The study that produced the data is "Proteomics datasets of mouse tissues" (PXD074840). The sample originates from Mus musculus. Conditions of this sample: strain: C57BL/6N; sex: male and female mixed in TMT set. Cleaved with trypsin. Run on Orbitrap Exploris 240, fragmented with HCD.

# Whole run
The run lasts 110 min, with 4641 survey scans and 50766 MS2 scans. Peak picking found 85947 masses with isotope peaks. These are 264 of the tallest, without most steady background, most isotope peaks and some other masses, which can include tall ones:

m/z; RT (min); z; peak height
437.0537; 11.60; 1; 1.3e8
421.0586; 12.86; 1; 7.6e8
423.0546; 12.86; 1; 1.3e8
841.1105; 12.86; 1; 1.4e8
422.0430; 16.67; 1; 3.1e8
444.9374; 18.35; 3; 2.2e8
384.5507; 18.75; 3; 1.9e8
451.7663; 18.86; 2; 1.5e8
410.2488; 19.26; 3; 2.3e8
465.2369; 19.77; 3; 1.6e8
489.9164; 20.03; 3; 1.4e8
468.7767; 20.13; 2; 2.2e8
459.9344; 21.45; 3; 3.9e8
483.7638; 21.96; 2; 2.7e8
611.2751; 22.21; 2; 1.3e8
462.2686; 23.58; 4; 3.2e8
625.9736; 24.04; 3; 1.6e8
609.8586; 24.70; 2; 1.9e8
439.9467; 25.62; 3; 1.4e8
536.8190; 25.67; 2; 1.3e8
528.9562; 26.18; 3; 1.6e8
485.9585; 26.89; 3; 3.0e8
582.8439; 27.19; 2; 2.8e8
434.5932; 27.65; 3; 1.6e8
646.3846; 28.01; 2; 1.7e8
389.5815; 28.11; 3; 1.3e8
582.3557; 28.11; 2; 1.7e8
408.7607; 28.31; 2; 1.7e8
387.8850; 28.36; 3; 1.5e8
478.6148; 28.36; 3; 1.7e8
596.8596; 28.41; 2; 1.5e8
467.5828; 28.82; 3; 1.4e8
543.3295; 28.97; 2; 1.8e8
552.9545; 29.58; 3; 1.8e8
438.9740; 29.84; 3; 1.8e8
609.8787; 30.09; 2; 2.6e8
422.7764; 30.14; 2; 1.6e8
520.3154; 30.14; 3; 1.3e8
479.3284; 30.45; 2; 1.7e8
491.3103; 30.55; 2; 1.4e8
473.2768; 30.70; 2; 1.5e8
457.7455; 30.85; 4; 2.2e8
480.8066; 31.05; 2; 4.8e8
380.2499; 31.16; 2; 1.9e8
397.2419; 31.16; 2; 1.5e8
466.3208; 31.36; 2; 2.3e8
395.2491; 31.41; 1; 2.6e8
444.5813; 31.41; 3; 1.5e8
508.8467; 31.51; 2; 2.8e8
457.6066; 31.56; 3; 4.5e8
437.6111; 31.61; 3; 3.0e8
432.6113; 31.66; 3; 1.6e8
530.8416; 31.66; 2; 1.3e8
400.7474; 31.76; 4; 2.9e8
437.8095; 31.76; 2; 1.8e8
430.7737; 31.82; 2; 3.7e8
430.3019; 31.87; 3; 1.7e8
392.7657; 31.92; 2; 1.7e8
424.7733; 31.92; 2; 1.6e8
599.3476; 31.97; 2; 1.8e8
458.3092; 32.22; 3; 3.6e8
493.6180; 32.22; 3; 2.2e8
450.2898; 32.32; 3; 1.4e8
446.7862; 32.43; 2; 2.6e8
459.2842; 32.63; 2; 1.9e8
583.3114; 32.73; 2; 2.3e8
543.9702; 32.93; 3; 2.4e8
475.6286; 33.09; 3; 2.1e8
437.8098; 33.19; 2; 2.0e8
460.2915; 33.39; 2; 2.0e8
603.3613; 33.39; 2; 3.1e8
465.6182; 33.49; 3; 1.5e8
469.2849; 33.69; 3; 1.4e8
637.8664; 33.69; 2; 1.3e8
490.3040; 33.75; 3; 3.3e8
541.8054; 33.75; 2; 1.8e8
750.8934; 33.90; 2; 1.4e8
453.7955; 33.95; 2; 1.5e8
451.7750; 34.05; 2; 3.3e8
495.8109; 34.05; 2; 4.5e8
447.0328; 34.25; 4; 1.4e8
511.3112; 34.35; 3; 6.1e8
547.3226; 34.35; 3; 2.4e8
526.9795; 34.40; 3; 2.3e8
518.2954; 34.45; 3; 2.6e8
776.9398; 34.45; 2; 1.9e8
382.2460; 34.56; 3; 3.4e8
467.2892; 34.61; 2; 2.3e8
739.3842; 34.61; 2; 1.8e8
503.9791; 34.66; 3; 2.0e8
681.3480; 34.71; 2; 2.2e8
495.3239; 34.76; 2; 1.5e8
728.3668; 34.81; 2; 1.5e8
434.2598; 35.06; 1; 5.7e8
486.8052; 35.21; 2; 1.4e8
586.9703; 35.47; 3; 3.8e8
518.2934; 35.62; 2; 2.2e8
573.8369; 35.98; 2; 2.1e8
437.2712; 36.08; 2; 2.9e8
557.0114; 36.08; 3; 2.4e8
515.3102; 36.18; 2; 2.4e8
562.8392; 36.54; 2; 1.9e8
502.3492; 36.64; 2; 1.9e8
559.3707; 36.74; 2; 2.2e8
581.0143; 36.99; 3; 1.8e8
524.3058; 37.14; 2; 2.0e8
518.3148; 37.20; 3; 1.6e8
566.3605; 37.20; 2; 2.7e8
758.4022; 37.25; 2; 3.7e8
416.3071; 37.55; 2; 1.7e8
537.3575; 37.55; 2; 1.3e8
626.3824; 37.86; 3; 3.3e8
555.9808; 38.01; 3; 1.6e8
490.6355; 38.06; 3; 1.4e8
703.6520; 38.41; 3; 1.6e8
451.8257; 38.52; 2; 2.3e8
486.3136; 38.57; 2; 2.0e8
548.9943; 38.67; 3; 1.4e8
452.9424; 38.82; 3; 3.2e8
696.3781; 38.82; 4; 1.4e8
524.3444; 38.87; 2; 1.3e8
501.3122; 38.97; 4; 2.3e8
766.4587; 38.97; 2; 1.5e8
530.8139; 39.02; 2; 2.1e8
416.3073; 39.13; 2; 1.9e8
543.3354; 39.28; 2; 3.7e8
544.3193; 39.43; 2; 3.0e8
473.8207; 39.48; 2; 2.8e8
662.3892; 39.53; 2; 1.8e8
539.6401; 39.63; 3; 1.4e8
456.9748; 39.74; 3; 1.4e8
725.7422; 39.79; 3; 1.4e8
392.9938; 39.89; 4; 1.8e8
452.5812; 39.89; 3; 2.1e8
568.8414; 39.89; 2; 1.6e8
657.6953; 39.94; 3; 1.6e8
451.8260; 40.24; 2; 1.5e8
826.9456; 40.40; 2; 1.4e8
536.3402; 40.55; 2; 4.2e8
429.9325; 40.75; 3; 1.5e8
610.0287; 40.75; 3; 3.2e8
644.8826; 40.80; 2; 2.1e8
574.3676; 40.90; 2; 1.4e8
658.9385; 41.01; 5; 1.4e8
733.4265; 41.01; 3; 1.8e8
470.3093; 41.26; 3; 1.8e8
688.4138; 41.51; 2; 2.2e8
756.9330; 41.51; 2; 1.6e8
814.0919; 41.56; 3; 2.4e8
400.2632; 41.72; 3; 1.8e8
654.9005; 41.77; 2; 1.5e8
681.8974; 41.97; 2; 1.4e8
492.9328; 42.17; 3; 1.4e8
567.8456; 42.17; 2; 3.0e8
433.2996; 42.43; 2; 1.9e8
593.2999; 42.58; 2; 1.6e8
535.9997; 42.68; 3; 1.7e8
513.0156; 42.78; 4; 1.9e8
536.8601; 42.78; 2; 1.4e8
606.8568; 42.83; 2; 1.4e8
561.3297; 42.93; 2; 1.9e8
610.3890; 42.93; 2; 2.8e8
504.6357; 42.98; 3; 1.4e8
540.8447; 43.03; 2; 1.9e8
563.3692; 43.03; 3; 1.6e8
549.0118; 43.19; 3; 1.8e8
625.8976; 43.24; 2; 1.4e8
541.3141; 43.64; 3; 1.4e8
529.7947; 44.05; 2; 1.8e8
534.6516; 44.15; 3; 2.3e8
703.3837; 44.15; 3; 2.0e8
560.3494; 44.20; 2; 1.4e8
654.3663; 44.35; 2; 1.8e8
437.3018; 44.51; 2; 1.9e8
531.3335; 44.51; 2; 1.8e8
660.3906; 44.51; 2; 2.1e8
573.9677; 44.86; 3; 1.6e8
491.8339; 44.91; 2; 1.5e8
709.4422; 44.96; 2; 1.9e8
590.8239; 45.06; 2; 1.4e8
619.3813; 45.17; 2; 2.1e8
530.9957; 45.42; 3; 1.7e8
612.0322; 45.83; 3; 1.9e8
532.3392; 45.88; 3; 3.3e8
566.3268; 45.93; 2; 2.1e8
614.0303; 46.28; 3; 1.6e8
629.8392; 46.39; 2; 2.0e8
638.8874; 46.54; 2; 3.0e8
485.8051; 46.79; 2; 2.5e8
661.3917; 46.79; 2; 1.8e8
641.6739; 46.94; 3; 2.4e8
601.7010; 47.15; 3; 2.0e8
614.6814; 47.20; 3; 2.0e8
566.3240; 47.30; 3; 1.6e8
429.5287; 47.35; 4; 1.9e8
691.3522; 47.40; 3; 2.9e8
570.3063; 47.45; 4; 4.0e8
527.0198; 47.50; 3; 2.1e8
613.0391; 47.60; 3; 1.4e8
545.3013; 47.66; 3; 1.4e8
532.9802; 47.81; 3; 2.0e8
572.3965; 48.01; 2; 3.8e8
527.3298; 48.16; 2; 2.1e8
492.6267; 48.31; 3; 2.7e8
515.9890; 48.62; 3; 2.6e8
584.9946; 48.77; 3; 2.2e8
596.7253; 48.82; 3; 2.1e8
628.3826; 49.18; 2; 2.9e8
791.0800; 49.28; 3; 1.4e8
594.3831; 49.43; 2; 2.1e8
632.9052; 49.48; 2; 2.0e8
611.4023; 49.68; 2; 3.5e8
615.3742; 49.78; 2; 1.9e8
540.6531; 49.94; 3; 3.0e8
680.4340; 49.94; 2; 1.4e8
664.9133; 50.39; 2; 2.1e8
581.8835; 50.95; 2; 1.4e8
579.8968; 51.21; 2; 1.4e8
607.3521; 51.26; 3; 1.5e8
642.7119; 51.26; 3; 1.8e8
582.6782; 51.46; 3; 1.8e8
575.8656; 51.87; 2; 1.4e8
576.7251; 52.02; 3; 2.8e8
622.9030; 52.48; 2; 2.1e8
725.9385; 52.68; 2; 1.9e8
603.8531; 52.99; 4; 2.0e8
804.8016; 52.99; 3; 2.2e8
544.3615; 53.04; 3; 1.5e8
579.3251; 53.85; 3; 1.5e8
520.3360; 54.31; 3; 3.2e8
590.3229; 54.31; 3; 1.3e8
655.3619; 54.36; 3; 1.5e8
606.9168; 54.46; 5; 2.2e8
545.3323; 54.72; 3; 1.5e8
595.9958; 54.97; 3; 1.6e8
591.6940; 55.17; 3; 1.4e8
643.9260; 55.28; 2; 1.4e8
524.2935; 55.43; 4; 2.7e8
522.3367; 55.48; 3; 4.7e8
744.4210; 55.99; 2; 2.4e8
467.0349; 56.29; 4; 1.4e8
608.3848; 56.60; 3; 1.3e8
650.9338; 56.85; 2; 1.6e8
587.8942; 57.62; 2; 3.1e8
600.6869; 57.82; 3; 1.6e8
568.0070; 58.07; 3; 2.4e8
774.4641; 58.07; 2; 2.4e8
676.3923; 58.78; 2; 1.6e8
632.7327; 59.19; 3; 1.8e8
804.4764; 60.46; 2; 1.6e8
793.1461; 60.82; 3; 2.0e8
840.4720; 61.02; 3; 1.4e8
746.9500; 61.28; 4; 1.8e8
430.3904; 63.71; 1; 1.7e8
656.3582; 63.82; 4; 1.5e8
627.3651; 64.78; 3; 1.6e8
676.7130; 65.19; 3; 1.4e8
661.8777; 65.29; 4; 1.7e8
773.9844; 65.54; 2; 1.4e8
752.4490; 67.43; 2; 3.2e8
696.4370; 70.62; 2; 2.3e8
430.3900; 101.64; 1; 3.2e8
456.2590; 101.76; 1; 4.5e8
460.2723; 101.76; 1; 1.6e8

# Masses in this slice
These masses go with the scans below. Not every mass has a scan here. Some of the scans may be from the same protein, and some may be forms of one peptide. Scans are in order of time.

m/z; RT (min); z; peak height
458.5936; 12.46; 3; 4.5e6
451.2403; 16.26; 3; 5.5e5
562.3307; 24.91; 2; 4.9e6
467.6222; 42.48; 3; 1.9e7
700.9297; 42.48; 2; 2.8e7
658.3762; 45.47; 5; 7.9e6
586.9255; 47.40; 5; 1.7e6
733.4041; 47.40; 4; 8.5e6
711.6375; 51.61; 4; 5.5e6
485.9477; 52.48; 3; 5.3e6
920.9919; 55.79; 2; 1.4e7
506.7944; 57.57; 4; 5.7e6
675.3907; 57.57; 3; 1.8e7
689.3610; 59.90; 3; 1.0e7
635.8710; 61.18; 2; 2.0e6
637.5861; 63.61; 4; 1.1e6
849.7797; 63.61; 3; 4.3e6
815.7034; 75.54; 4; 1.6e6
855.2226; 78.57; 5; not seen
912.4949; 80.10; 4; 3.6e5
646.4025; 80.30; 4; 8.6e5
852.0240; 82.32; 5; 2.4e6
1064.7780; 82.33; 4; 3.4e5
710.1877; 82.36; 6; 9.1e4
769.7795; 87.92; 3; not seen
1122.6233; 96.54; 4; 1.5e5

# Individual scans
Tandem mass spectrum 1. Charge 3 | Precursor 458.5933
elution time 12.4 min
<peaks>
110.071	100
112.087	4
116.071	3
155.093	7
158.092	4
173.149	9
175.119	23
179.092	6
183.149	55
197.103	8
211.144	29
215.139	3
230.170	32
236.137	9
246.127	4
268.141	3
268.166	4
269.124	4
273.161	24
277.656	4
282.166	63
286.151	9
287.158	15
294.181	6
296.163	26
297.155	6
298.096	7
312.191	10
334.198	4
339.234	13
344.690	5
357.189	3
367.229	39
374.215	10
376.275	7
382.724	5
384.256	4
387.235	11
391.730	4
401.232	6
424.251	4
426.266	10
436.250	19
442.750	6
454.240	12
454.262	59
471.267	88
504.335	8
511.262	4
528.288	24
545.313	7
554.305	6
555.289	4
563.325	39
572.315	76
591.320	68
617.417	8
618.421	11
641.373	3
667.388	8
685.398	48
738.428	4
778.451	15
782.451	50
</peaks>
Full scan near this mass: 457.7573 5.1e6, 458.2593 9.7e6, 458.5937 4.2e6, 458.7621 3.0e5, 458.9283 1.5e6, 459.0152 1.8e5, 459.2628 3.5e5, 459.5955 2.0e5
What each peak is: y1 +R (175.12), y3 +AQ (374.22), y4 +P (471.27), y4++ (236.14), y5 +T (572.32), y6 +L (685.40), y7 +P (782.45), y7++ (391.73), b1 +[TMT6plex]-H (367.23), b2 +S (454.26), b3 +H (591.32), b3++ (296.16), b4++ +P (344.69), b5++ +L (401.23), y1-NH3 (158.09), y2-NH3 (286.15), y3-NH3 (357.19), y4-NH3 (454.24), y5-H2O (554.31), y5-NH3 (555.29), y5-H2O++ (277.66), y6-H2O (667.39), y6-H2O++ (334.20), y7-H2O++ (382.72), b2-H2O (436.25), b3-H2O++ (287.16), b6-H2O++ (442.75), a1 (339.23), a2 (426.27), a3 (563.33), int(PL-CO) (183.15), int(PL) (211.14), int(LT) (215.14), int(PLT-H2O) (294.18), int(PAQ) (297.16), int(PLT) (312.19), immonium H (110.07), immonium R-NH3 (112.09), intact tag (230.17)
Rank 1: [TMT6plex]-HSHPLTPAQR isolated at M+1
Match probability: 0.99
Protein: UDP-glucuronosyltransferase 3A2 (Ugt3a2, Q8JZZ0)

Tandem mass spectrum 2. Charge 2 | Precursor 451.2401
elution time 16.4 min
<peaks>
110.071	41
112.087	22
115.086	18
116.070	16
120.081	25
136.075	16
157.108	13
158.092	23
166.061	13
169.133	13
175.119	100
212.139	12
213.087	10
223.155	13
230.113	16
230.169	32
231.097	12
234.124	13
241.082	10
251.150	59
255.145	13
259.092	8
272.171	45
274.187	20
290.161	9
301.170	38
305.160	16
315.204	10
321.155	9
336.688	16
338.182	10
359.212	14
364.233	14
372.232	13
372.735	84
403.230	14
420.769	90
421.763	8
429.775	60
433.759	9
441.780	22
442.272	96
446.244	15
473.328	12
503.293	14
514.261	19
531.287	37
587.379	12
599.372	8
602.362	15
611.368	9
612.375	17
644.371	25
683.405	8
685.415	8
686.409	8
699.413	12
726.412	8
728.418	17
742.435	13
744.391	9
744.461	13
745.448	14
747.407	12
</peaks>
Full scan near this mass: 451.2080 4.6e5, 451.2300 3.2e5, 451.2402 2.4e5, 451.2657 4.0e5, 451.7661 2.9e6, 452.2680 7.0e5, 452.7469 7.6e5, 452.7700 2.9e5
What each peak is: none made
Rank 1: no peptide assigned

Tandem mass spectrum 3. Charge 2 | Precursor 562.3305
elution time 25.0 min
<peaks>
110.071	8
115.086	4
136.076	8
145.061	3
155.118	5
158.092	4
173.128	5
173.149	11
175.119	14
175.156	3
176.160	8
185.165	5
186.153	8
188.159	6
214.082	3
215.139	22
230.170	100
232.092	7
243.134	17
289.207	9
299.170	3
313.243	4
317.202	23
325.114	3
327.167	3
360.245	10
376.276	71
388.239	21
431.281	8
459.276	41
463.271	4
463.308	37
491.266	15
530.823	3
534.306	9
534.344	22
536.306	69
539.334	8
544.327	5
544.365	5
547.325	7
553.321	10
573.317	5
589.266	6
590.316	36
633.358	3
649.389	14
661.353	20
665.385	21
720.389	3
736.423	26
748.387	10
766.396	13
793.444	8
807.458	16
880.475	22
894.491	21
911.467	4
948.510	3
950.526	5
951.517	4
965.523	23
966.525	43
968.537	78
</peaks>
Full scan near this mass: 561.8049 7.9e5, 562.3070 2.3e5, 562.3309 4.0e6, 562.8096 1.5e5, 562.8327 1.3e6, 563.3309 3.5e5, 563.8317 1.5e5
What each peak is: y1 +K[TMT6plex] (376.28), y2 +S (463.31), y3 +A (534.34), y4 +M (665.39), y5 +A (736.42), y6 +A (807.46), b1 +[TMT6plex]-S (317.20), b2 +A (388.24), b3 +A (459.28), b4 +M (590.32), b5 +A (661.35), b6 +S (748.39), a1 (289.21), a2 (360.25), a3 (431.28), a5 (633.36), a6 (720.39), parent-H2O++ (553.32), intact tag (230.17)
Rank 1: [TMT6plex]-SAAMASK[TMT6plex]
Match probability: 0.99
Protein: UDP-glucuronosyltransferase 3A2 (Ugt3a2, Q8JZZ0)

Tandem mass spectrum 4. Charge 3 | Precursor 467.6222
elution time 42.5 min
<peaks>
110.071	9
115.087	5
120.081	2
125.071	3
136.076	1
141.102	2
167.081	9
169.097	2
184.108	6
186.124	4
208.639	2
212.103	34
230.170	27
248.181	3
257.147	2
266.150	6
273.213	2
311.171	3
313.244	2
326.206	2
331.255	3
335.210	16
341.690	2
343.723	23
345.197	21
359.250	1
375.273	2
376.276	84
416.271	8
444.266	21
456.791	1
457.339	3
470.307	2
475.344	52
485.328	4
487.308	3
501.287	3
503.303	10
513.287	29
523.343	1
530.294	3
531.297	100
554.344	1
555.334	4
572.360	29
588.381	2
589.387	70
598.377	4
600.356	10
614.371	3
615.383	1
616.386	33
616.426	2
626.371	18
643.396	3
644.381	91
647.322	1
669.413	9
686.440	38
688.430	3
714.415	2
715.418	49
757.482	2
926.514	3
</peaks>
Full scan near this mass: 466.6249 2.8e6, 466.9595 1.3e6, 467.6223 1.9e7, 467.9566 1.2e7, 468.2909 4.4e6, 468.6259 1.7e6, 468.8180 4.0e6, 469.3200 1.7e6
What each peak is: y1 +K[TMT6plex] (376.28), y2 +V (475.34), y3 +N (589.39), y4 +P (686.44), y4++ (343.72), y5 +A (757.48), b1 +[TMT6plex]-D (345.20), b2 +V (444.27), b3 +S (531.30), b4 +L (644.38), b5 +A (715.42), b7 +PN (926.51), y1-NH3 (359.25), y3-NH3 (572.36), y4-NH3 (669.41), y4-NH3++ (335.21), b3-H2O (513.29), b4-H2O (626.37), a2 (416.27), a3 (503.30), a4 (616.39), int(AP-CO) (141.10), int(AP) (169.10), int(PN-CO) (184.11), int(PN) (212.10), int(PNV) (311.17), intact tag (230.17)
Rank 1: [TMT6plex]-DVSLAPNVK[TMT6plex]
Match probability: 0.99
Protein: UDP-glucuronosyltransferase 3A2 (Ugt3a2, Q8JZZ0) (or a close relative)

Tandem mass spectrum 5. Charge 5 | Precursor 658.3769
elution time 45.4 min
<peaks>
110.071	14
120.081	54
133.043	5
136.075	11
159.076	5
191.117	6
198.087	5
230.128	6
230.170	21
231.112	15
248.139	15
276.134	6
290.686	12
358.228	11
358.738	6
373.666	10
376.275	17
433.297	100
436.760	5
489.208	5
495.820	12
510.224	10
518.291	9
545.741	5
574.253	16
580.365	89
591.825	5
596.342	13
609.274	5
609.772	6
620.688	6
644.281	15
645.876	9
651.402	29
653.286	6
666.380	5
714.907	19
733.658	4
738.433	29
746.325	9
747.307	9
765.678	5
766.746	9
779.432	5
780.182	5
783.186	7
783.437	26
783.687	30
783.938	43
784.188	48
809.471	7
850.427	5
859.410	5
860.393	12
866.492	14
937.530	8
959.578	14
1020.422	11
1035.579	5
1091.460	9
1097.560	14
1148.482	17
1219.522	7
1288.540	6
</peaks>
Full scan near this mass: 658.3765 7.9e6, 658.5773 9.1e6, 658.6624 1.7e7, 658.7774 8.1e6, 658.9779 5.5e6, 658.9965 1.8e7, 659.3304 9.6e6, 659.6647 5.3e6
What each peak is: y1 +K[TMT6plex] (376.28), y4++ +QEK[TMT6plex] (495.82), y7++ +PED (666.38), y8++ +P (714.91), b2++ +[TMT6plex]-EK[TMT6plex] (358.74), b6++ (596.34), b7++ +V (645.88), b11+++ (620.69), b15+++ (766.75), immonium Y (136.08), intact tag (230.17)
Rank 1: [TMT6plex]-EK[TMT6plex]PSYQVINWRPPEDQEK[TMT6plex]K[TMT6plex]
Match probability: 0.90
Protein: UDP-glucuronosyltransferase 3A2 (Ugt3a2, Q8JZZ0)

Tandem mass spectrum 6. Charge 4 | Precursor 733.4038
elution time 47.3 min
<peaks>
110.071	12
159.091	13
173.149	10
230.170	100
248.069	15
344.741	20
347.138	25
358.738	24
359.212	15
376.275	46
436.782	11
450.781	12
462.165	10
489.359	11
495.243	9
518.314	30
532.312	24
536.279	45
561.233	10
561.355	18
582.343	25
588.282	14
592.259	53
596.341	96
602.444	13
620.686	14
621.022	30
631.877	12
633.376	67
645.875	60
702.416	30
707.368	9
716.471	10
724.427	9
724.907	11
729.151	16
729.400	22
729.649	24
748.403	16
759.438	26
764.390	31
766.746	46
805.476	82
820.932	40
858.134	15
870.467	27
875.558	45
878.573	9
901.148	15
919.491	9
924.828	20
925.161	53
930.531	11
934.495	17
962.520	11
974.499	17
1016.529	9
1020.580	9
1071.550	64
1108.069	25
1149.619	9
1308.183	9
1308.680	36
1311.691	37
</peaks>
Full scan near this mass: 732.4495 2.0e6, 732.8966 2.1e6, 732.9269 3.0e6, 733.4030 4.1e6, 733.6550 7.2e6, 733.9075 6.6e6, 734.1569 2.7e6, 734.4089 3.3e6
Compared with scan 5, the neutral mass is about 357.26 Da lighter. Recurring here: scan 5's b2++, b6++, b7++, b11+++, b15+++ and y1. Moved by the same mass, divided by the ion's charge: that scan's y8++ to 536.28 (y7++ here).
What each peak is: y1 +K[TMT6plex] (376.28), y3 +QE (633.38), y4 +D (748.40), y6 +PE (974.50), y7 +P (1071.55), y7++ (536.28), y9++ +WR (707.37), y10++ +N (764.39), y11++ +I (820.93), y12++ +V (870.47), y13++ +Q (934.50), y16++ +PSY (1108.07), y17+++ +K[TMT6plex] (858.13), b1 +[TMT6plex]-E (359.21), b2 +K[TMT6plex] (716.47), b2++ (358.74), b4++ +PS (450.78), b5++ +Y (532.31), b6++ +Q (596.34), b7++ +V (645.88), b8++ +I (702.42), b9++ +N (759.44), b11++ +WR (930.53), b11+++ (620.69), b15++ (1149.62), b15+++ (766.75), parent-NH3++++ (729.15), immonium W (159.09), intact tag (230.17), b11+++ isotope (621.02), parent-NH3++++ isotope (729.40), parent-NH3++++ 2nd isotope (729.65)
Rank 1: [TMT6plex]-EK[TMT6plex]PSYQVINWRPPEDQEK[TMT6plex]
Match probability: 0.99
Protein: UDP-glucuronosyltransferase 3A2 (Ugt3a2, Q8JZZ0)

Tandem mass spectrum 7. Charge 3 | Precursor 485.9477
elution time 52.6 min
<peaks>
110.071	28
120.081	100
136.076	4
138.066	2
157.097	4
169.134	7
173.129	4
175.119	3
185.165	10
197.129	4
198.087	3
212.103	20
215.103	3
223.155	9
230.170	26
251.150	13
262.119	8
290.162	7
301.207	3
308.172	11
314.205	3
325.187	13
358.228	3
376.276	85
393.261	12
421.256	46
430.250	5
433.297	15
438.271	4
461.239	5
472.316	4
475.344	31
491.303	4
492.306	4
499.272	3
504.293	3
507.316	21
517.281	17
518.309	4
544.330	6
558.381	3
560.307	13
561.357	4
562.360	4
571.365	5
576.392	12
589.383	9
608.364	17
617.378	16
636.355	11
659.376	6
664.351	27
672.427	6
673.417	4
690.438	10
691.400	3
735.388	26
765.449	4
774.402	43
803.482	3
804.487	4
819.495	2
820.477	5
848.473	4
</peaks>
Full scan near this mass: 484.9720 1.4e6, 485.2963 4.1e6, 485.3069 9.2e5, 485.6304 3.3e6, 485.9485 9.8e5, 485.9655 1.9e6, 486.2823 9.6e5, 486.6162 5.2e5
What each peak is: y1 +K[TMT6plex] (376.28), y2 +M (507.32), y3 +T (608.36), b1 +[TMT6plex]-A (301.21), b2 +E (430.25), b3 +S (517.28), b4 +F (664.35), b5 +A (735.39), b6 +L (848.47), b3-H2O (499.27), a4 (636.36), a6 (820.48), immonium F (120.08), intact tag (230.17)
Rank 1: [TMT6plex]-AESFALTMK[TMT6plex]
Match probability: 0.99
Protein: UDP-glucuronosyltransferase 3A2 (Ugt3a2, Q8JZZ0)

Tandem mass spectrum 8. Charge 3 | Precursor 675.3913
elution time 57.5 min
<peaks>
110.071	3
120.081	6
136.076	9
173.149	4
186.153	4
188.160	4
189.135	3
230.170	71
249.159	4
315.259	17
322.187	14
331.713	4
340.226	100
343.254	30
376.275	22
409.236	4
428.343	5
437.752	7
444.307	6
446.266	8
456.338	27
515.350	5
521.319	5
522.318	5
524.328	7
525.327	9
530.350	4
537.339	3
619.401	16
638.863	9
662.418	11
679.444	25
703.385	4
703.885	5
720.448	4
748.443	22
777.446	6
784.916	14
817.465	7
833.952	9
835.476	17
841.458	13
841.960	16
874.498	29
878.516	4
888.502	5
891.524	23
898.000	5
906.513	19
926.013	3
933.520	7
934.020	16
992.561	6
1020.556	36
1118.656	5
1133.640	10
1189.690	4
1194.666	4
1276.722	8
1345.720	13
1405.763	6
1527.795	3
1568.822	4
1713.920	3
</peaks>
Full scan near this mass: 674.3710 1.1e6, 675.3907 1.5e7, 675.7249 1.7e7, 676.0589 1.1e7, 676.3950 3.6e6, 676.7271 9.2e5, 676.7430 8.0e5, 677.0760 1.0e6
What each peak is: y1 +K[TMT6plex] (376.28), y3 +FR (679.44), y3++ (340.23), y5 +PD (891.52), y5++ (446.27), y7 +NI (1118.66), y8 +A (1189.69), y9 +S (1276.72), y9++ (638.86), y10 +E (1405.76), y10++ (703.39), y11 +Y (1568.82), y11++ (784.92), y12++ +L (841.46), b1 +[TMT6plex]-L (343.25), b2 +L (456.34), b3 +Y (619.40), b4 +E (748.44), b5 +S (835.48), b6 +A (906.51), b7 +N (1020.56), b8 +I (1133.64), b10 +PD (1345.72), y2-NH3 (515.35), y3-NH3 (662.42), y3-NH3++ (331.71), y4-NH3 (777.45), y5-NH3 (874.50), y5-NH3++ (437.75), b5-H2O (817.47), b6-H2O (888.50), a1 (315.26), a2 (428.34), a4 (720.45), a6 (878.52), a7 (992.56), immonium F (120.08), immonium Y (136.08), intact tag (230.17), y10++ isotope (703.89), y12++ isotope (841.96)
Rank 1: [TMT6plex]-LLYESANIPDFRK[TMT6plex]
Match probability: 0.99
Protein: UDP-glucuronosyltransferase 3A2 (Ugt3a2, Q8JZZ0)

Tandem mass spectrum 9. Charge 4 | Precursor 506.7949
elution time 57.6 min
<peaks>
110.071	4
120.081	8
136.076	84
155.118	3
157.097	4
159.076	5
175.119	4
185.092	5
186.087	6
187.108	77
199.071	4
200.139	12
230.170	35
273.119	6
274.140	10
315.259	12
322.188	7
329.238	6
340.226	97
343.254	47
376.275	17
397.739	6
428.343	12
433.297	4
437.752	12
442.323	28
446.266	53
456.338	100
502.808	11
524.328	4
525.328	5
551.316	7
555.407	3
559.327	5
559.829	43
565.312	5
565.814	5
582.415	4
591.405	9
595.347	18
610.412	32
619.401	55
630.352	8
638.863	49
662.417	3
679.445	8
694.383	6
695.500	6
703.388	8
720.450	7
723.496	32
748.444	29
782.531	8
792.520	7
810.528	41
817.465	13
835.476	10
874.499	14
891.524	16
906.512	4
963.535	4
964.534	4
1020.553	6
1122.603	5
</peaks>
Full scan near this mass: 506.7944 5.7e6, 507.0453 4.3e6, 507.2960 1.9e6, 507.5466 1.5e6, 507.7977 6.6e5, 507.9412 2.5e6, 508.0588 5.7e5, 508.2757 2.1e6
Same neutral mass as scan 8, in a different charge state and at about the same time. Shared peaks include that scan's b7, y1, y3, y3++, y5, y5++, y9++ and y10++.
What each peak is: y1 +K[TMT6plex] (376.28), y3 +FR (679.45), y3++ (340.23), y4++ +D (397.74), y5 +P (891.52), y5++ (446.27), y6++ +I (502.81), y7++ +N (559.83), y8++ +A (595.35), y9++ +S (638.86), y10++ +E (703.39), b1 +[TMT6plex]-L (343.25), b2 +L (456.34), b3 +Y (619.40), b4 +E (748.44), b5 +S (835.48), b6 +A (906.51), b7 +N (1020.55), y3-NH3 (662.42), y5-NH3 (874.50), y5-NH3++ (437.75), y7-NH3++ (551.32), y9-NH3++ (630.35), y10-H2O++ (694.38), b5-H2O (817.47), a1 (315.26), a2 (428.34), a3 (591.41), a4 (720.45), int(SA) (159.08), int(AN) (186.09), int(SAN) (273.12), immonium F (120.08), immonium Y (136.08), intact tag (230.17)
Rank 1: [TMT6plex]-LLYESANIPDFRK[TMT6plex]
Match probability: 0.99
Protein: UDP-glucuronosyltransferase 3A2 (Ugt3a2, Q8JZZ0)

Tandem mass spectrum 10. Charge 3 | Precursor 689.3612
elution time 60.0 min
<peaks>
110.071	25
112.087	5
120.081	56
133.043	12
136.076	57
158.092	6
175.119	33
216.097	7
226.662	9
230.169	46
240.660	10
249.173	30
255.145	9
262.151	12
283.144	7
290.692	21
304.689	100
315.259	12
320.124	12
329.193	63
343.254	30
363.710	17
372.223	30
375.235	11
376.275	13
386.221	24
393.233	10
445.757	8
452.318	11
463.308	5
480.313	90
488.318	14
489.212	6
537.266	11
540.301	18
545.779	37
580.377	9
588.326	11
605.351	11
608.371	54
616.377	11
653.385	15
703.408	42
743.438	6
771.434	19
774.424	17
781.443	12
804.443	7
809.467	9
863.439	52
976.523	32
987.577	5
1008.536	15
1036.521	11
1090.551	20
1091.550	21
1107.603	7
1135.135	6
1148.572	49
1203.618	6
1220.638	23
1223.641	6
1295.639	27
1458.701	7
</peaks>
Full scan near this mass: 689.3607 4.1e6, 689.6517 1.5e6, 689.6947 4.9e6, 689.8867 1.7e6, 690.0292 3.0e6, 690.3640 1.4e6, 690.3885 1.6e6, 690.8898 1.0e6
What each peak is: y1 +R (175.12), y2 +S (262.15), y3 +L (375.24), y4 +L (488.32), y5 +Q (616.38), y6 +S (703.41), y7 +C[Carbamidomethyl] (863.44), y8 +L (976.52), y9 +D (1091.55), y10 +G (1148.57), y11 +F (1295.64), y12 +Y (1458.70), b1 +[TMT6plex]-I (343.25), b2 +H (480.31), b2++ (240.66), b3 +Q (608.37), b3++ (304.69), b4 +Y (771.43), b4++ (386.22), b7 +FGD (1090.55), b7++ (545.78), y1-NH3 (158.09), b7-NH3++ (537.27), a1 (315.26), a2 (452.32), a3 (580.38), a4 (743.44), int(SQ) (216.10), int(FGD) (320.12), int(LC[Carbamidomethyl]SQ) (489.21), immonium H (110.07), immonium R-NH3 (112.09), immonium F (120.08), immonium C(cam) (133.04), immonium Y (136.08), intact tag (230.17)
Rank 1: [TMT6plex]-IHQYFGDLC[Carbamidomethyl]SQLLSR
Match probability: 0.99
Protein: UDP-glucuronosyltransferase 3A2 (Ugt3a2, Q8JZZ0)
Looks chimeric with: [TMT6plex]-LFDQAFGVPR [z=2] - b3 (605.35), y7 (774.42), b5 (804.44), b7 (1008.54), y9 (1036.52), b8 (1107.60)

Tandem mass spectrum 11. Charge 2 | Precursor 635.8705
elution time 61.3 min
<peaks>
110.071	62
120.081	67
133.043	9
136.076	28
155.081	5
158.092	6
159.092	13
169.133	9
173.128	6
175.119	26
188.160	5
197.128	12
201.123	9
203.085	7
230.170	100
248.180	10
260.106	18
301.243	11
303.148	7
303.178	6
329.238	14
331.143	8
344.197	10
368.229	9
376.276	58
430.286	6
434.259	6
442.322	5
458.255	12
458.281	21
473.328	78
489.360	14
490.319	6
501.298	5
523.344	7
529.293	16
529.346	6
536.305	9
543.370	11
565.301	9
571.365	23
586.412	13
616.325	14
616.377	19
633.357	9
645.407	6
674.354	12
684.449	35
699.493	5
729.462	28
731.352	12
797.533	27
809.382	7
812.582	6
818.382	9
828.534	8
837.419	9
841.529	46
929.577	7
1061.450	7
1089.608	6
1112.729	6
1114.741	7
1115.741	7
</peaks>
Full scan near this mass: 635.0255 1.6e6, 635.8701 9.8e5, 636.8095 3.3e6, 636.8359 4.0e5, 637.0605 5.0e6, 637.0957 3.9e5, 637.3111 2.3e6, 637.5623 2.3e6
What each peak is: none made
Rank 1: unknown

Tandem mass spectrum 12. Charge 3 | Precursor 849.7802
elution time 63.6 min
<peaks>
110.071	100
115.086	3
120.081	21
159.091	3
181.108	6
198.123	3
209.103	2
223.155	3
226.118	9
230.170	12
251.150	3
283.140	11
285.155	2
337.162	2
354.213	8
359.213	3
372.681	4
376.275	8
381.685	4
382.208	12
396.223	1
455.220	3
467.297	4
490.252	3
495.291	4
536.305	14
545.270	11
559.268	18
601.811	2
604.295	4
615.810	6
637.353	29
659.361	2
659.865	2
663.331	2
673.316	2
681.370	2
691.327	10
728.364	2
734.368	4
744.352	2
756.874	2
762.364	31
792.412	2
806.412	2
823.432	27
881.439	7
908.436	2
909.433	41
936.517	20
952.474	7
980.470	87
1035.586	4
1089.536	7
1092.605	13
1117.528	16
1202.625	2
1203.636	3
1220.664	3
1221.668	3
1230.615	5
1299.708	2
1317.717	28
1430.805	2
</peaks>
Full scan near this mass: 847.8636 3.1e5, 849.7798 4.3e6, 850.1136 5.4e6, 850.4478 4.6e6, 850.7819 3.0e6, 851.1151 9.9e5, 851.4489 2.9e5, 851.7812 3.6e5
What each peak is: y1 +K[TMT6plex] (376.28), y2 +C[Carbamidomethyl] (536.31), y3 +T (637.35), y4 +W (823.43), y5 +L (936.52), y6 +V (1035.59), y7 +G (1092.61), y8 +Q (1220.66), y9 +P (1317.72), y9++ (659.36), y10 +L (1430.81), b1 +[TMT6plex]-E (359.21), b2 +M (490.25), b3 +N (604.30), b4 +S (691.33), b5 +A (762.36), b6 +F (909.43), b7 +A (980.47), b8 +H (1117.53), b8++ (559.27), b9 +L (1230.62), b9++ (615.81), b11++ +PQ (728.36), b12++ +G (756.87), b13++ +V (806.41), y8-NH3 (1203.64), y9-H2O (1299.71), b4-H2O (673.32), b5-H2O (744.35), a4 (663.33), a5 (734.37), a6 (881.44), a7 (952.47), a8 (1089.54), a9 (1202.63), int(AH-CO) (181.11), int(PQ-CO) (198.12), int(AH) (209.10), int(HL-CO) (223.16), int(PQ) (226.12), int(HL) (251.15), int(PQG) (283.14), int(QGV) (285.16), int(PQGV) (382.21), int(LPQG) (396.22), int(PQGVL) (495.29), int(PQGVLW) (681.37), immonium H (110.07), immonium F (120.08), immonium W (159.09), intact tag (230.17), y9++ isotope (659.87), y8 isotope (1221.67)
Rank 1: [TMT6plex]-EMNSAFAHLPQGVLWTC[Carbamidomethyl]K[TMT6plex]
Match probability: 0.99
Protein: UDP-glucuronosyltransferase 3A2 (Ugt3a2, Q8JZZ0) (or a close relative)

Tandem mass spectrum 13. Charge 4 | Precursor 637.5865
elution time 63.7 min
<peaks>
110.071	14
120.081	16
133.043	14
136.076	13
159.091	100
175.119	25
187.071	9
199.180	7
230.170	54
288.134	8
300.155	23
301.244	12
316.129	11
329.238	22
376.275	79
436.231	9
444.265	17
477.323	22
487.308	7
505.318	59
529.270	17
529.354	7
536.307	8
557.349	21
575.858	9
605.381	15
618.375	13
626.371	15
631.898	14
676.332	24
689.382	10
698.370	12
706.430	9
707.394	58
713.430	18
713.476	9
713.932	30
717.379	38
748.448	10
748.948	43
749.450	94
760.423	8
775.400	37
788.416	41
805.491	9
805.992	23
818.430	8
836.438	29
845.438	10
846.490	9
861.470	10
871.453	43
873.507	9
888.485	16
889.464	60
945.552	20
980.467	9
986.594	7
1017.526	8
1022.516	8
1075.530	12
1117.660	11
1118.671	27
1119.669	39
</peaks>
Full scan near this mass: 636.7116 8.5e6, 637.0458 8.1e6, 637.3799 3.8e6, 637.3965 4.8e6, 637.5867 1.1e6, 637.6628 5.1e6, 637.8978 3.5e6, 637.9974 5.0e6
Same neutral mass as scan 12, at another charge and at about the same time. The peaks in common include that scan's b7, y1 and y2.
What each peak is: y1 +K[TMT6plex] (376.28), y2 +C[Carbamidomethyl] (536.31), b7 (980.47), y10-NH3++ (707.39), immonium H (110.07), immonium F (120.08), immonium C(cam) (133.04), immonium W (159.09), intact tag (230.17)
Rank 1: [TMT6plex]-EMNSAFAHLPQGVLWTC[Carbamidomethyl]K[TMT6plex]
Match probability: 0.55
Not ruled out: [TMT6plex]-VDSPFSSGSPSRGLFSRGPQPR, probability 0.10
Protein: UDP-glucuronosyltransferase 3A2 (Ugt3a2, Q8JZZ0) (or a close relative), if the peptide is right
Looks chimeric with: [TMT6plex]-VVTALC[Carbamidomethyl]LLR [z=2] - y1 (175.12), b3 (529.35), b5 (713.48), y7 (846.49), b6 (873.51), y8 (945.55), b7 (986.59)

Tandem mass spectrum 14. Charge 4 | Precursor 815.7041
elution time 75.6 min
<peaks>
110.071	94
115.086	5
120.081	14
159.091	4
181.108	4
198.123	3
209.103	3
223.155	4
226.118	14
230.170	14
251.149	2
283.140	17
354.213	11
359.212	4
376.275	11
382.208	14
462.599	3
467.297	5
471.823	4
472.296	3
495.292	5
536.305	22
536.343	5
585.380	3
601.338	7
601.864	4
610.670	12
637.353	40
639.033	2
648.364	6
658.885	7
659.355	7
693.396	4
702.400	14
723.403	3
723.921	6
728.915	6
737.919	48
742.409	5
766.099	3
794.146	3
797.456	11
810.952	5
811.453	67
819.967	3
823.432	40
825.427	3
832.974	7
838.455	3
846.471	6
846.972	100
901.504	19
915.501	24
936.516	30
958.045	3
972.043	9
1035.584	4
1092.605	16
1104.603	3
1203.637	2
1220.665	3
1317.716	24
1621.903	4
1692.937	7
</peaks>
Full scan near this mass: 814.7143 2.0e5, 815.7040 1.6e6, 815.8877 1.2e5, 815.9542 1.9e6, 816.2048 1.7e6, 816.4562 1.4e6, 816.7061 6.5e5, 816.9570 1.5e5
Relative to scan 12, this peptide measures about 712.47 Da heavier. Shared peaks include that scan's y3, y4, y5, y6, y7, y8, y9 and y9++. Moved by the same mass, divided by the ion's charge: scan 12's b6 to 1621.90 (b10 here), b7 to 1692.94 (b11 here), b8++ to 915.50 (b12++ here), b9++ to 972.04 (b13++ here).
What each peak is: y1 +K[TMT6plex] (376.28), y2 +C[Carbamidomethyl] (536.31), y3 +T (637.35), y4 +W (823.43), y5 +L (936.52), y6 +V (1035.58), y7 +G (1092.61), y8 +Q (1220.67), y9 +P (1317.72), y9++ (659.36), b1 +[TMT6plex]-E (359.21), b2 +I (472.30), b3 +I (585.38), b4++ +K[TMT6plex] (471.82), b5++ +E (536.34), b6++ +M (601.86), b7++ +N (658.89), b8++ +S (702.40), b9++ +A (737.92), b10 +F (1621.90), b10++ (811.45), b11 +A (1692.94), b11++ (846.97), b12++ +H (915.50), b12+++ (610.67), b13++ +L (972.04), b13+++ (648.36), b15+++ +PQ (723.40), b16+++ +G (742.41), y8-NH3 (1203.64), y12-H2O++ (810.95), b8-H2O++ (693.40), b9-H2O++ (728.92), b11-NH3++ (838.46), b16-NH3++ (1104.60), int(AH-CO) (181.11), int(PQ-CO) (198.12), int(AH) (209.10), int(HL-CO) (223.16), int(PQ) (226.12), int(HL) (251.15), int(PQG) (283.14), int(PQGV) (382.21), int(PQGVL) (495.29), immonium H (110.07), immonium F (120.08), immonium W (159.09), intact tag (230.17)
Rank 1: [TMT6plex]-EIIK[TMT6plex]EMNSAFAHLPQGVLWTC[Carbamidomethyl]K[TMT6plex]
Match probability: 0.99
Protein: UDP-glucuronosyltransferase 3A2 (Ugt3a2, Q8JZZ0) (or a close relative)

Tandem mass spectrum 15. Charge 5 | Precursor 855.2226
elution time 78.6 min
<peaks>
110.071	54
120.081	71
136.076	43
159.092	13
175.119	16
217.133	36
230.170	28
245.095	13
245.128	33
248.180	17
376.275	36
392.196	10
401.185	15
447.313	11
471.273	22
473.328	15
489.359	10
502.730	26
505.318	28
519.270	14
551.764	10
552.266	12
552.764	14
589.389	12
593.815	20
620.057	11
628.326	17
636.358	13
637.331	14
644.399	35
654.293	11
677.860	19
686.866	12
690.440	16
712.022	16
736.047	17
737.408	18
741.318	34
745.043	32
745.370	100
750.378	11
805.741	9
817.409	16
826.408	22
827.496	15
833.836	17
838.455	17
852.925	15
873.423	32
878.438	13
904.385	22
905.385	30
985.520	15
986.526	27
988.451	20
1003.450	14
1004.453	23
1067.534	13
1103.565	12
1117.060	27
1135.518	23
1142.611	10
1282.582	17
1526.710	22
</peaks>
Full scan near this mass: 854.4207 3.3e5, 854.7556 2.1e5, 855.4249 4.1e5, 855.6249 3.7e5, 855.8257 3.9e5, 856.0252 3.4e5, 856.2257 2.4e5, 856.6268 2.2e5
What each peak is: y1 +R (175.12), y4 +NMV (519.27), y6 +PE (745.37), y7 +Q (873.42), y8 +D (988.45), y9 +F (1135.52), y10 +F (1282.58), y12 +PF (1526.71), b3 +[TMT6plex]-LFV (589.39), b4 +T (690.44), b5 +H (827.50), b7++ +GG (471.27), b9++ +MN (593.82), b10++ +S (637.33), b11++ +V (686.87), b18++ (1067.53), b18+++ (712.02), b19++ +V (1117.06), b19+++ (745.04), b21+++ +PM[Oxidation] (826.41), b23+++ +VG (878.44), b10-H2O++ (628.33), b11-H2O++ (677.86), int(PF-CO) (217.13), int(PM[Oxidation]) (245.10), int(PF) (245.13), int(PFF) (392.20), int(GVPM[Oxidation]) (401.19), int(PFFFD) (654.29), immonium H (110.07), immonium F (120.08), intact tag (230.17)
Rank 1: [TMT6plex]-LFVTHGGMNSVMEAVHHGVPM[Oxidation]VGIPFFFDQPENMVR
Match probability: 0.95
Protein: UDP-glucuronosyltransferase 3A2 (Ugt3a2, Q8JZZ0)

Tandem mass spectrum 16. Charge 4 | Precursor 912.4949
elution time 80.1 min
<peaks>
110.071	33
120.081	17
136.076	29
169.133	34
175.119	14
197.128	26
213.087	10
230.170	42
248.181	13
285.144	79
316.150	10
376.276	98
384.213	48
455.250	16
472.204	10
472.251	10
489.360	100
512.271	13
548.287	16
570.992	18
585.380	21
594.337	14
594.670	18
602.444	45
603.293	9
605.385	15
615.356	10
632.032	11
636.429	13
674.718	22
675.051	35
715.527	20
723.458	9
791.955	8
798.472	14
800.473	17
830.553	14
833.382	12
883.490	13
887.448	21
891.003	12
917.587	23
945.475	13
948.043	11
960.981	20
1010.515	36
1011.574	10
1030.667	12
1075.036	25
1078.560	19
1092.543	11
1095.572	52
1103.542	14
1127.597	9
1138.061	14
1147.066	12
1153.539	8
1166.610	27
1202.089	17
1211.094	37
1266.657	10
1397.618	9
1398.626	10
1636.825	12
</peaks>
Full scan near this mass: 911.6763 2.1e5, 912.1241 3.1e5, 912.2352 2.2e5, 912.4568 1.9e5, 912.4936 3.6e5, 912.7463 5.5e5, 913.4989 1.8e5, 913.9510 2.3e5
What each peak is: y1 +K[TMT6plex] (376.28), y2 +L (489.36), y3 +L (602.44), y4 +L (715.53), y5 +D (830.55), y6 +S (917.59), y7 +L (1030.67), b3 +[TMT6plex]-EIL (585.38), b5 +SQ (800.47), b7 +YD (1078.56), b12 (1636.83), b13++ +H (887.45), b14++ +F (960.98), b15++ +V (1010.52), b16++ +E (1075.04), b17++ +G (1103.54), b18++ +S (1147.07), b19++ +Q (1211.09), y9-NH3++ (605.39), b18-H2O++ (1138.06), b19-H2O++ (1202.09), int(PV-CO) (169.13), int(PV) (197.13), int(LSD) (316.15), int(PVLSD) (512.27), immonium H (110.07), immonium F (120.08), immonium Y (136.08), intact tag (230.17)
Rank 1: [TMT6plex]-EILSQYDSTIQEHFVEGSQPVLSDLLLK[TMT6plex]
Match probability: 0.99
Protein: UDP-glucuronosyltransferase 3A2 (Ugt3a2, Q8JZZ0)

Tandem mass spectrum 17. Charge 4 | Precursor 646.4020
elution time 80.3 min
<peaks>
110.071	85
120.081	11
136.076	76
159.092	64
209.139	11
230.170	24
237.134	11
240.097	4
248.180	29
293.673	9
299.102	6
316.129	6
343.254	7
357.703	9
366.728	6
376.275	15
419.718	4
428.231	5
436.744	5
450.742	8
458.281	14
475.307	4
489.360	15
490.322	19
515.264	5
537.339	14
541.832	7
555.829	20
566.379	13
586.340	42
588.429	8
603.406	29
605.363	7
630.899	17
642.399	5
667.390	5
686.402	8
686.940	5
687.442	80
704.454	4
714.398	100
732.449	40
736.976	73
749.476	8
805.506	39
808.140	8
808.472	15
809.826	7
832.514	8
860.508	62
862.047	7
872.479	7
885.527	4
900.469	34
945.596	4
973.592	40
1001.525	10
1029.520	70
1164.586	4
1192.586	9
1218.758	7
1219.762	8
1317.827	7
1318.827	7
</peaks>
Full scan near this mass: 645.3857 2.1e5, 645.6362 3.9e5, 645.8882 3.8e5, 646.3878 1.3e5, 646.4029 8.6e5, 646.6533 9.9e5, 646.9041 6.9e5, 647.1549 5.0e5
What each peak is: none made
Rank 1: unknown

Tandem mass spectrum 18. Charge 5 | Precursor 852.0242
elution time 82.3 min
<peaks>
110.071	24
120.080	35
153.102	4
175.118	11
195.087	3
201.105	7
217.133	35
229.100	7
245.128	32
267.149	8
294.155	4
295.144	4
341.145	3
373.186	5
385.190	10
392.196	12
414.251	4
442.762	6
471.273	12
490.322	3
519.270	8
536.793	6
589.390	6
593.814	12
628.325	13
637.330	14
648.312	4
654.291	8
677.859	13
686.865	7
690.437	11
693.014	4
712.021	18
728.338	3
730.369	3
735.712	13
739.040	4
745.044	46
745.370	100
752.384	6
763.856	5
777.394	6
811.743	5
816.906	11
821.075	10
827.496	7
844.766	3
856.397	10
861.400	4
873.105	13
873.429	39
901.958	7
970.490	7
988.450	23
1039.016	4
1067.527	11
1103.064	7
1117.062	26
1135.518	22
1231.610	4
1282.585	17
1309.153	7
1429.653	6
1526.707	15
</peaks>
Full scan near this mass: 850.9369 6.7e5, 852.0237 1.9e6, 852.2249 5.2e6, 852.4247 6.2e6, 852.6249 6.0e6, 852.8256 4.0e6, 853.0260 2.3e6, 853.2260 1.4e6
Against scan 15, the neutral mass is about 15.99 Da lighter. Shared peaks include scan 15's y1, y4, y6, y7, y8, y9, y10 and y12. Shifted by that mass, divided by the ion's charge: scan 15's b21+++ to 821.08, b23+++ to 873.11.
What each peak is: y1 +R (175.12), y4 +NMV (519.27), y5 +E (648.31), y6 +P (745.37), y6++ (373.19), y7 +Q (873.43), y8 +D (988.45), y9 +F (1135.52), y10 +F (1282.59), y11 +F (1429.65), y12 +P (1526.71), y12++ (763.86), b2 +[TMT6plex]-LF (490.32), b3 +V (589.39), b4 +T (690.44), b5 +H (827.50), b5++ (414.25), b6++ +G (442.76), b7++ +G (471.27), b8++ +M (536.79), b9++ +N (593.81), b10++ +S (637.33), b11++ +V (686.87), b12++ +M (752.38), b13++ +E (816.91), b15++ +AV (901.96), b16++ +H (970.49), b17++ +H (1039.02), b17+++ (693.01), b18++ +G (1067.53), b18+++ (712.02), b19++ +V (1117.06), b19+++ (745.04), b20+++ +P (777.39), b21+++ +M (821.08), b23++ +VG (1309.15), b23+++ (873.11), y6-NH3 (728.34), y7-NH3 (856.40), b10-H2O++ (628.33), b11-H2O++ (677.86), int(HG) (195.09), int(PM-CO) (201.11), int(PF-CO) (217.13), int(PM) (229.10), int(PF) (245.13), int(FF-CO) (267.15), int(HGV) (294.16), int(FF) (295.14), int(DQP) (341.15), int(GVPM) (385.19), int(PFF) (392.20), int(PFFFD) (654.29), immonium H (110.07), immonium F (120.08)
Rank 1: [TMT6plex]-LFVTHGGMNSVMEAVHHGVPMVGIPFFFDQPENMVR
Match probability: 0.99
Protein: UDP-glucuronosyltransferase 3A2 (Ugt3a2, Q8JZZ0)

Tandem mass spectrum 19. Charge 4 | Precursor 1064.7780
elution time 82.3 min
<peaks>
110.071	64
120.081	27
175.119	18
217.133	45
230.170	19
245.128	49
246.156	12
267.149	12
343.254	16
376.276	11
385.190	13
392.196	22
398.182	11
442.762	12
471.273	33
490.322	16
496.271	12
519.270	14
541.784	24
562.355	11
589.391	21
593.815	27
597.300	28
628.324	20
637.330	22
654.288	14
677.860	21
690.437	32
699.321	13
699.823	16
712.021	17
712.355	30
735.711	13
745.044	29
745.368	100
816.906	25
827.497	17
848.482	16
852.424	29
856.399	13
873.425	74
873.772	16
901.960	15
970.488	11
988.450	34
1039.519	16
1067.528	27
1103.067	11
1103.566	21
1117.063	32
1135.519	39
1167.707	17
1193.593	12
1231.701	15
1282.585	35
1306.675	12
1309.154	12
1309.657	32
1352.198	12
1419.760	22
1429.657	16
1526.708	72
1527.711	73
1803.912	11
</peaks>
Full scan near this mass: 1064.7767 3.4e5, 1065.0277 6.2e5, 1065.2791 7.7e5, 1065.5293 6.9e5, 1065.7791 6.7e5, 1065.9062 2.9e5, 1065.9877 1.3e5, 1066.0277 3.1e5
The same neutral mass as scan 18, at another charge and at about the same time. Recurring here: scan 18's y4, y6, y7, y8, y9, y10, y11 and y12.
What each peak is: y1 +R (175.12), y4 +NMV (519.27), y6 +PE (745.37), y7 +Q (873.43), y8 +D (988.45), y9 +F (1135.52), y10 +F (1282.59), y11 +F (1429.66), y12 +P (1526.71), b1 +[TMT6plex]-L (343.25), b2 +F (490.32), b3 +V (589.39), b4 +T (690.44), b5 +H (827.50), b6++ +G (442.76), b7++ +G (471.27), b9++ +MN (593.82), b10++ +S (637.33), b13++ +VME (816.91), b14++ +A (852.42), b15++ +V (901.96), b16++ +H (970.49), b18++ +HG (1067.53), b18+++ (712.02), b19++ +V (1117.06), b19+++ (745.04), b23++ (1309.15), y7-NH3 (856.40), b10-H2O++ (628.32), b11-H2O++ (677.86), int(PF-CO) (217.13), int(PF) (245.13), int(GVPM) (385.19), int(PFF) (392.20), int(PFFFD) (654.29), immonium H (110.07), immonium F (120.08), intact tag (230.17), b18+++ isotope (712.36), b23++ isotope (1309.66), y12 isotope (1527.71)
Rank 1: [TMT6plex]-LFVTHGGMNSVMEAVHHGVPMVGIPFFFDQPENMVR
Match probability: 0.99
Protein: UDP-glucuronosyltransferase 3A2 (Ugt3a2, Q8JZZ0)

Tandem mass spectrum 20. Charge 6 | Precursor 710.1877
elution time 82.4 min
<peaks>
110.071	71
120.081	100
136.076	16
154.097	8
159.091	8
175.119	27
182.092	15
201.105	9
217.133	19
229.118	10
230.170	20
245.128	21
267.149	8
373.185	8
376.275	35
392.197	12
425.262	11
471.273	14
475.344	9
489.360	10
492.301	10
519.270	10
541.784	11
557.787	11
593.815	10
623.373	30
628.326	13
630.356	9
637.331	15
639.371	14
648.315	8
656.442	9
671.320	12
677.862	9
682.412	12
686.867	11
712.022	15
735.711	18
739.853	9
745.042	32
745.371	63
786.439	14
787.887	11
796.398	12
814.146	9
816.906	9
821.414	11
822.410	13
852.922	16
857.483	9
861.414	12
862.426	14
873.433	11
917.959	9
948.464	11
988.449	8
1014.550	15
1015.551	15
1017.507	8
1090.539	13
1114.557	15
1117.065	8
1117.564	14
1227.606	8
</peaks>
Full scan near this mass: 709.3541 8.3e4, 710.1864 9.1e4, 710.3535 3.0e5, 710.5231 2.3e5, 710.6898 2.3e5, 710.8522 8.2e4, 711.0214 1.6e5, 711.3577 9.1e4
Same neutral mass as scan 19, at another charge and at about the same time. The peaks in common include scan 19's b18+++, b19++, b19+++, y1, y4, y6, y7 and y8.
What each peak is: y1 +R (175.12), y4 +NMV (519.27), y5 +E (648.32), y6 +P (745.37), y6++ (373.19), y7 +Q (873.43), y8 +D (988.45), y19++ (1090.54), y21++ +HH (1227.61), b7++ (471.27), b9++ +MN (593.82), b10++ +S (637.33), b11++ +V (686.87), b13++ +ME (816.91), b18+++ (712.02), b19++ +V (1117.07), b19+++ (745.04), b10-H2O++ (628.33), b11-H2O++ (677.86), int(PF-CO) (217.13), int(PF) (245.13), int(PFF) (392.20), immonium H (110.07), immonium F (120.08), intact tag (230.17), b19++ isotope (1117.56)
Rank 1: [TMT6plex]-LFVTHGGMNSVMEAVHHGVPMVGIPFFFDQPENMVR
Match probability: 0.90
Protein: UDP-glucuronosyltransferase 3A2 (Ugt3a2, Q8JZZ0)

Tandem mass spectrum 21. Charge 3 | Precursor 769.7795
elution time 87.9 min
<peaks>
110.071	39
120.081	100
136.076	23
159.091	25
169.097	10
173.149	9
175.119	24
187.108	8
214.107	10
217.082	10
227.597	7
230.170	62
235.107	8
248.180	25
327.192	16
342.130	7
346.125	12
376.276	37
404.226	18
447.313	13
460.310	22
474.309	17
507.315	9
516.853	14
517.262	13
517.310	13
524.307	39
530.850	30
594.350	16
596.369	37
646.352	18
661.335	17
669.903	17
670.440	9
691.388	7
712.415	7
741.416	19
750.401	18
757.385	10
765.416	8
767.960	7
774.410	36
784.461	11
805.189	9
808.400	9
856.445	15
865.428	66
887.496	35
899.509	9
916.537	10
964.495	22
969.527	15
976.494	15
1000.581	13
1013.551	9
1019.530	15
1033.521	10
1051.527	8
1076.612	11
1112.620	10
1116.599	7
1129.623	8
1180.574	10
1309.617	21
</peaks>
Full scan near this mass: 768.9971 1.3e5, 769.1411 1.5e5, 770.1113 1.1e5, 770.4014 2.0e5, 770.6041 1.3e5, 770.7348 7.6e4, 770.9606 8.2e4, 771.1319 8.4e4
What each peak is: y1 +K[TMT6plex] (376.28), y2 +M (507.32), y3 +S (594.35), y4 +F (741.42), y5 +D (856.45), y6 +L (969.53), y7 +F (1116.60), b4++ (474.31), b5++ +L (530.85), b6++ +M (596.37), b7++ +F (669.90), immonium F (120.08), intact tag (230.17)
Rank 1: [TMT6plex]-VK[TMT6plex]NFLMFLDFSMK[TMT6plex]
Match probability: 0.99
Protein: UDP-glucuronosyltransferase 3A2 (Ugt3a2, Q8JZZ0)

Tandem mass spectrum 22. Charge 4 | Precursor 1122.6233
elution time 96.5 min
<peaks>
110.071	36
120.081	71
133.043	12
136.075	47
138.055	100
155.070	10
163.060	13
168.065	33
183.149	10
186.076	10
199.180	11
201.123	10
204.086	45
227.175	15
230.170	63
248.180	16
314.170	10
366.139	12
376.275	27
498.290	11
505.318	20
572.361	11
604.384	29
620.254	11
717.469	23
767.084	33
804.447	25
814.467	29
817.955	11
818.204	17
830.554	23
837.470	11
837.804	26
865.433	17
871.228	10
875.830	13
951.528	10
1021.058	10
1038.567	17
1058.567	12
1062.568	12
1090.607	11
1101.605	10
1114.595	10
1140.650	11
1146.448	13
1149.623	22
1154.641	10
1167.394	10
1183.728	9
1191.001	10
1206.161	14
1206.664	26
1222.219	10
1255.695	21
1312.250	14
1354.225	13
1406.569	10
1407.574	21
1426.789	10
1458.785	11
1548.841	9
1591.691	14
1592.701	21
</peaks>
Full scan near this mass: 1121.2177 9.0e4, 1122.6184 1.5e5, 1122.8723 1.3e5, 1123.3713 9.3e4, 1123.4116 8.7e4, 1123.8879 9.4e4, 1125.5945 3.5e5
What each peak is: y1 +K[TMT6plex] (376.28), y2 +E (505.32), y3 +V (604.38), y4 +I (717.47), y5 +L (830.55), b13++ (1149.62), b14++ +L (1206.16), b14+++ (804.45), b15++ +V (1255.70), b15+++ (837.47), b16++ +L (1312.25), immonium F (120.08), immonium C(cam) (133.04), intact tag (230.17), b15+++ isotope (837.80), b14++ isotope (1206.66)
Rank 1: [TMT6plex]-K[TMT6plex]DIMDFLK[TMT6plex]NENFDLVLLDSMDLC[Carbamidomethyl]SLLIVEK[TMT6plex]
Match probability: 0.90
Protein: UDP-glucuronosyltransferase 3A2 (Ugt3a2, Q8JZZ0)

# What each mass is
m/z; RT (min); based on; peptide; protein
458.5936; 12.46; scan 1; [TMT6plex]-HSHPLTPAQR isolated at M+1; Ugt3a2
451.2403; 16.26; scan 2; unknown; -
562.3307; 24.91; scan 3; [TMT6plex]-SAAMASK[TMT6plex]; Ugt3a2
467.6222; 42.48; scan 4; [TMT6plex]-DVSLAPNVK[TMT6plex]; Ugt3a2 (or a close relative)
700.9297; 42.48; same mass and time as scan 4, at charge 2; [TMT6plex]-DVSLAPNVK[TMT6plex]; Ugt3a2 (or a close relative)
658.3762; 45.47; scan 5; [TMT6plex]-EK[TMT6plex]PSYQVINWRPPEDQEK[TMT6plex]K[TMT6plex]; Ugt3a2
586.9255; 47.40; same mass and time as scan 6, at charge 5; [TMT6plex]-EK[TMT6plex]PSYQVINWRPPEDQEK[TMT6plex]; Ugt3a2
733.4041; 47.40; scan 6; [TMT6plex]-EK[TMT6plex]PSYQVINWRPPEDQEK[TMT6plex]; Ugt3a2
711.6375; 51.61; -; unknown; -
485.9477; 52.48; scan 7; [TMT6plex]-AESFALTMK[TMT6plex]; Ugt3a2
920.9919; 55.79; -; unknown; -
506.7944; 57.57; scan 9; [TMT6plex]-LLYESANIPDFRK[TMT6plex]; Ugt3a2
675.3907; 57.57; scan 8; [TMT6plex]-LLYESANIPDFRK[TMT6plex]; Ugt3a2
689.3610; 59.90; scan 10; [TMT6plex]-IHQYFGDLC[Carbamidomethyl]SQLLSR; Ugt3a2
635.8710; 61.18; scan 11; unknown; -
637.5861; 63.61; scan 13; [TMT6plex]-EMNSAFAHLPQGVLWTC[Carbamidomethyl]K[TMT6plex] (uncertain); Ugt3a2 (or a close relative), if the peptide is right
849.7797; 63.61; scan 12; [TMT6plex]-EMNSAFAHLPQGVLWTC[Carbamidomethyl]K[TMT6plex]; Ugt3a2 (or a close relative)
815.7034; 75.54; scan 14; [TMT6plex]-EIIK[TMT6plex]EMNSAFAHLPQGVLWTC[Carbamidomethyl]K[TMT6plex]; Ugt3a2 (or a close relative)
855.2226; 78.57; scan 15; [TMT6plex]-LFVTHGGMNSVMEAVHHGVPM[Oxidation]VGIPFFFDQPENMVR; Ugt3a2
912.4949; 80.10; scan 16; [TMT6plex]-EILSQYDSTIQEHFVEGSQPVLSDLLLK[TMT6plex]; Ugt3a2
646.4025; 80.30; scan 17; unknown; -
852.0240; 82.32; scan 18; [TMT6plex]-LFVTHGGMNSVMEAVHHGVPMVGIPFFFDQPENMVR; Ugt3a2
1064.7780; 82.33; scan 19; [TMT6plex]-LFVTHGGMNSVMEAVHHGVPMVGIPFFFDQPENMVR; Ugt3a2
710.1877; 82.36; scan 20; [TMT6plex]-LFVTHGGMNSVMEAVHHGVPMVGIPFFFDQPENMVR; Ugt3a2
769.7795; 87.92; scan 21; [TMT6plex]-VK[TMT6plex]NFLMFLDFSMK[TMT6plex]; Ugt3a2
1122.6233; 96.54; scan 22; [TMT6plex]-K[TMT6plex]DIMDFLK[TMT6plex]NENFDLVLLDSMDLC[Carbamidomethyl]SLLIVEK[TMT6plex]; Ugt3a2

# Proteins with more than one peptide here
- Scans 1, 3, 4, 5, 6, 7, 8, 9, 10, 12, 14, 15, 16, 18, 19, 20, 21 and 22: 14 peptides of UDP-glucuronosyltransferase 3A2 (Ugt3a2, Q8JZZ0). These scans cover residues 56-87, 112-156, 201-213, 216-243, 311-332, 339-347, 365-400, 417-425, 435-441 and 445-454 of its 523 residues. 3 of the peptides could also come from a close relative. Scan 13 may belong here too.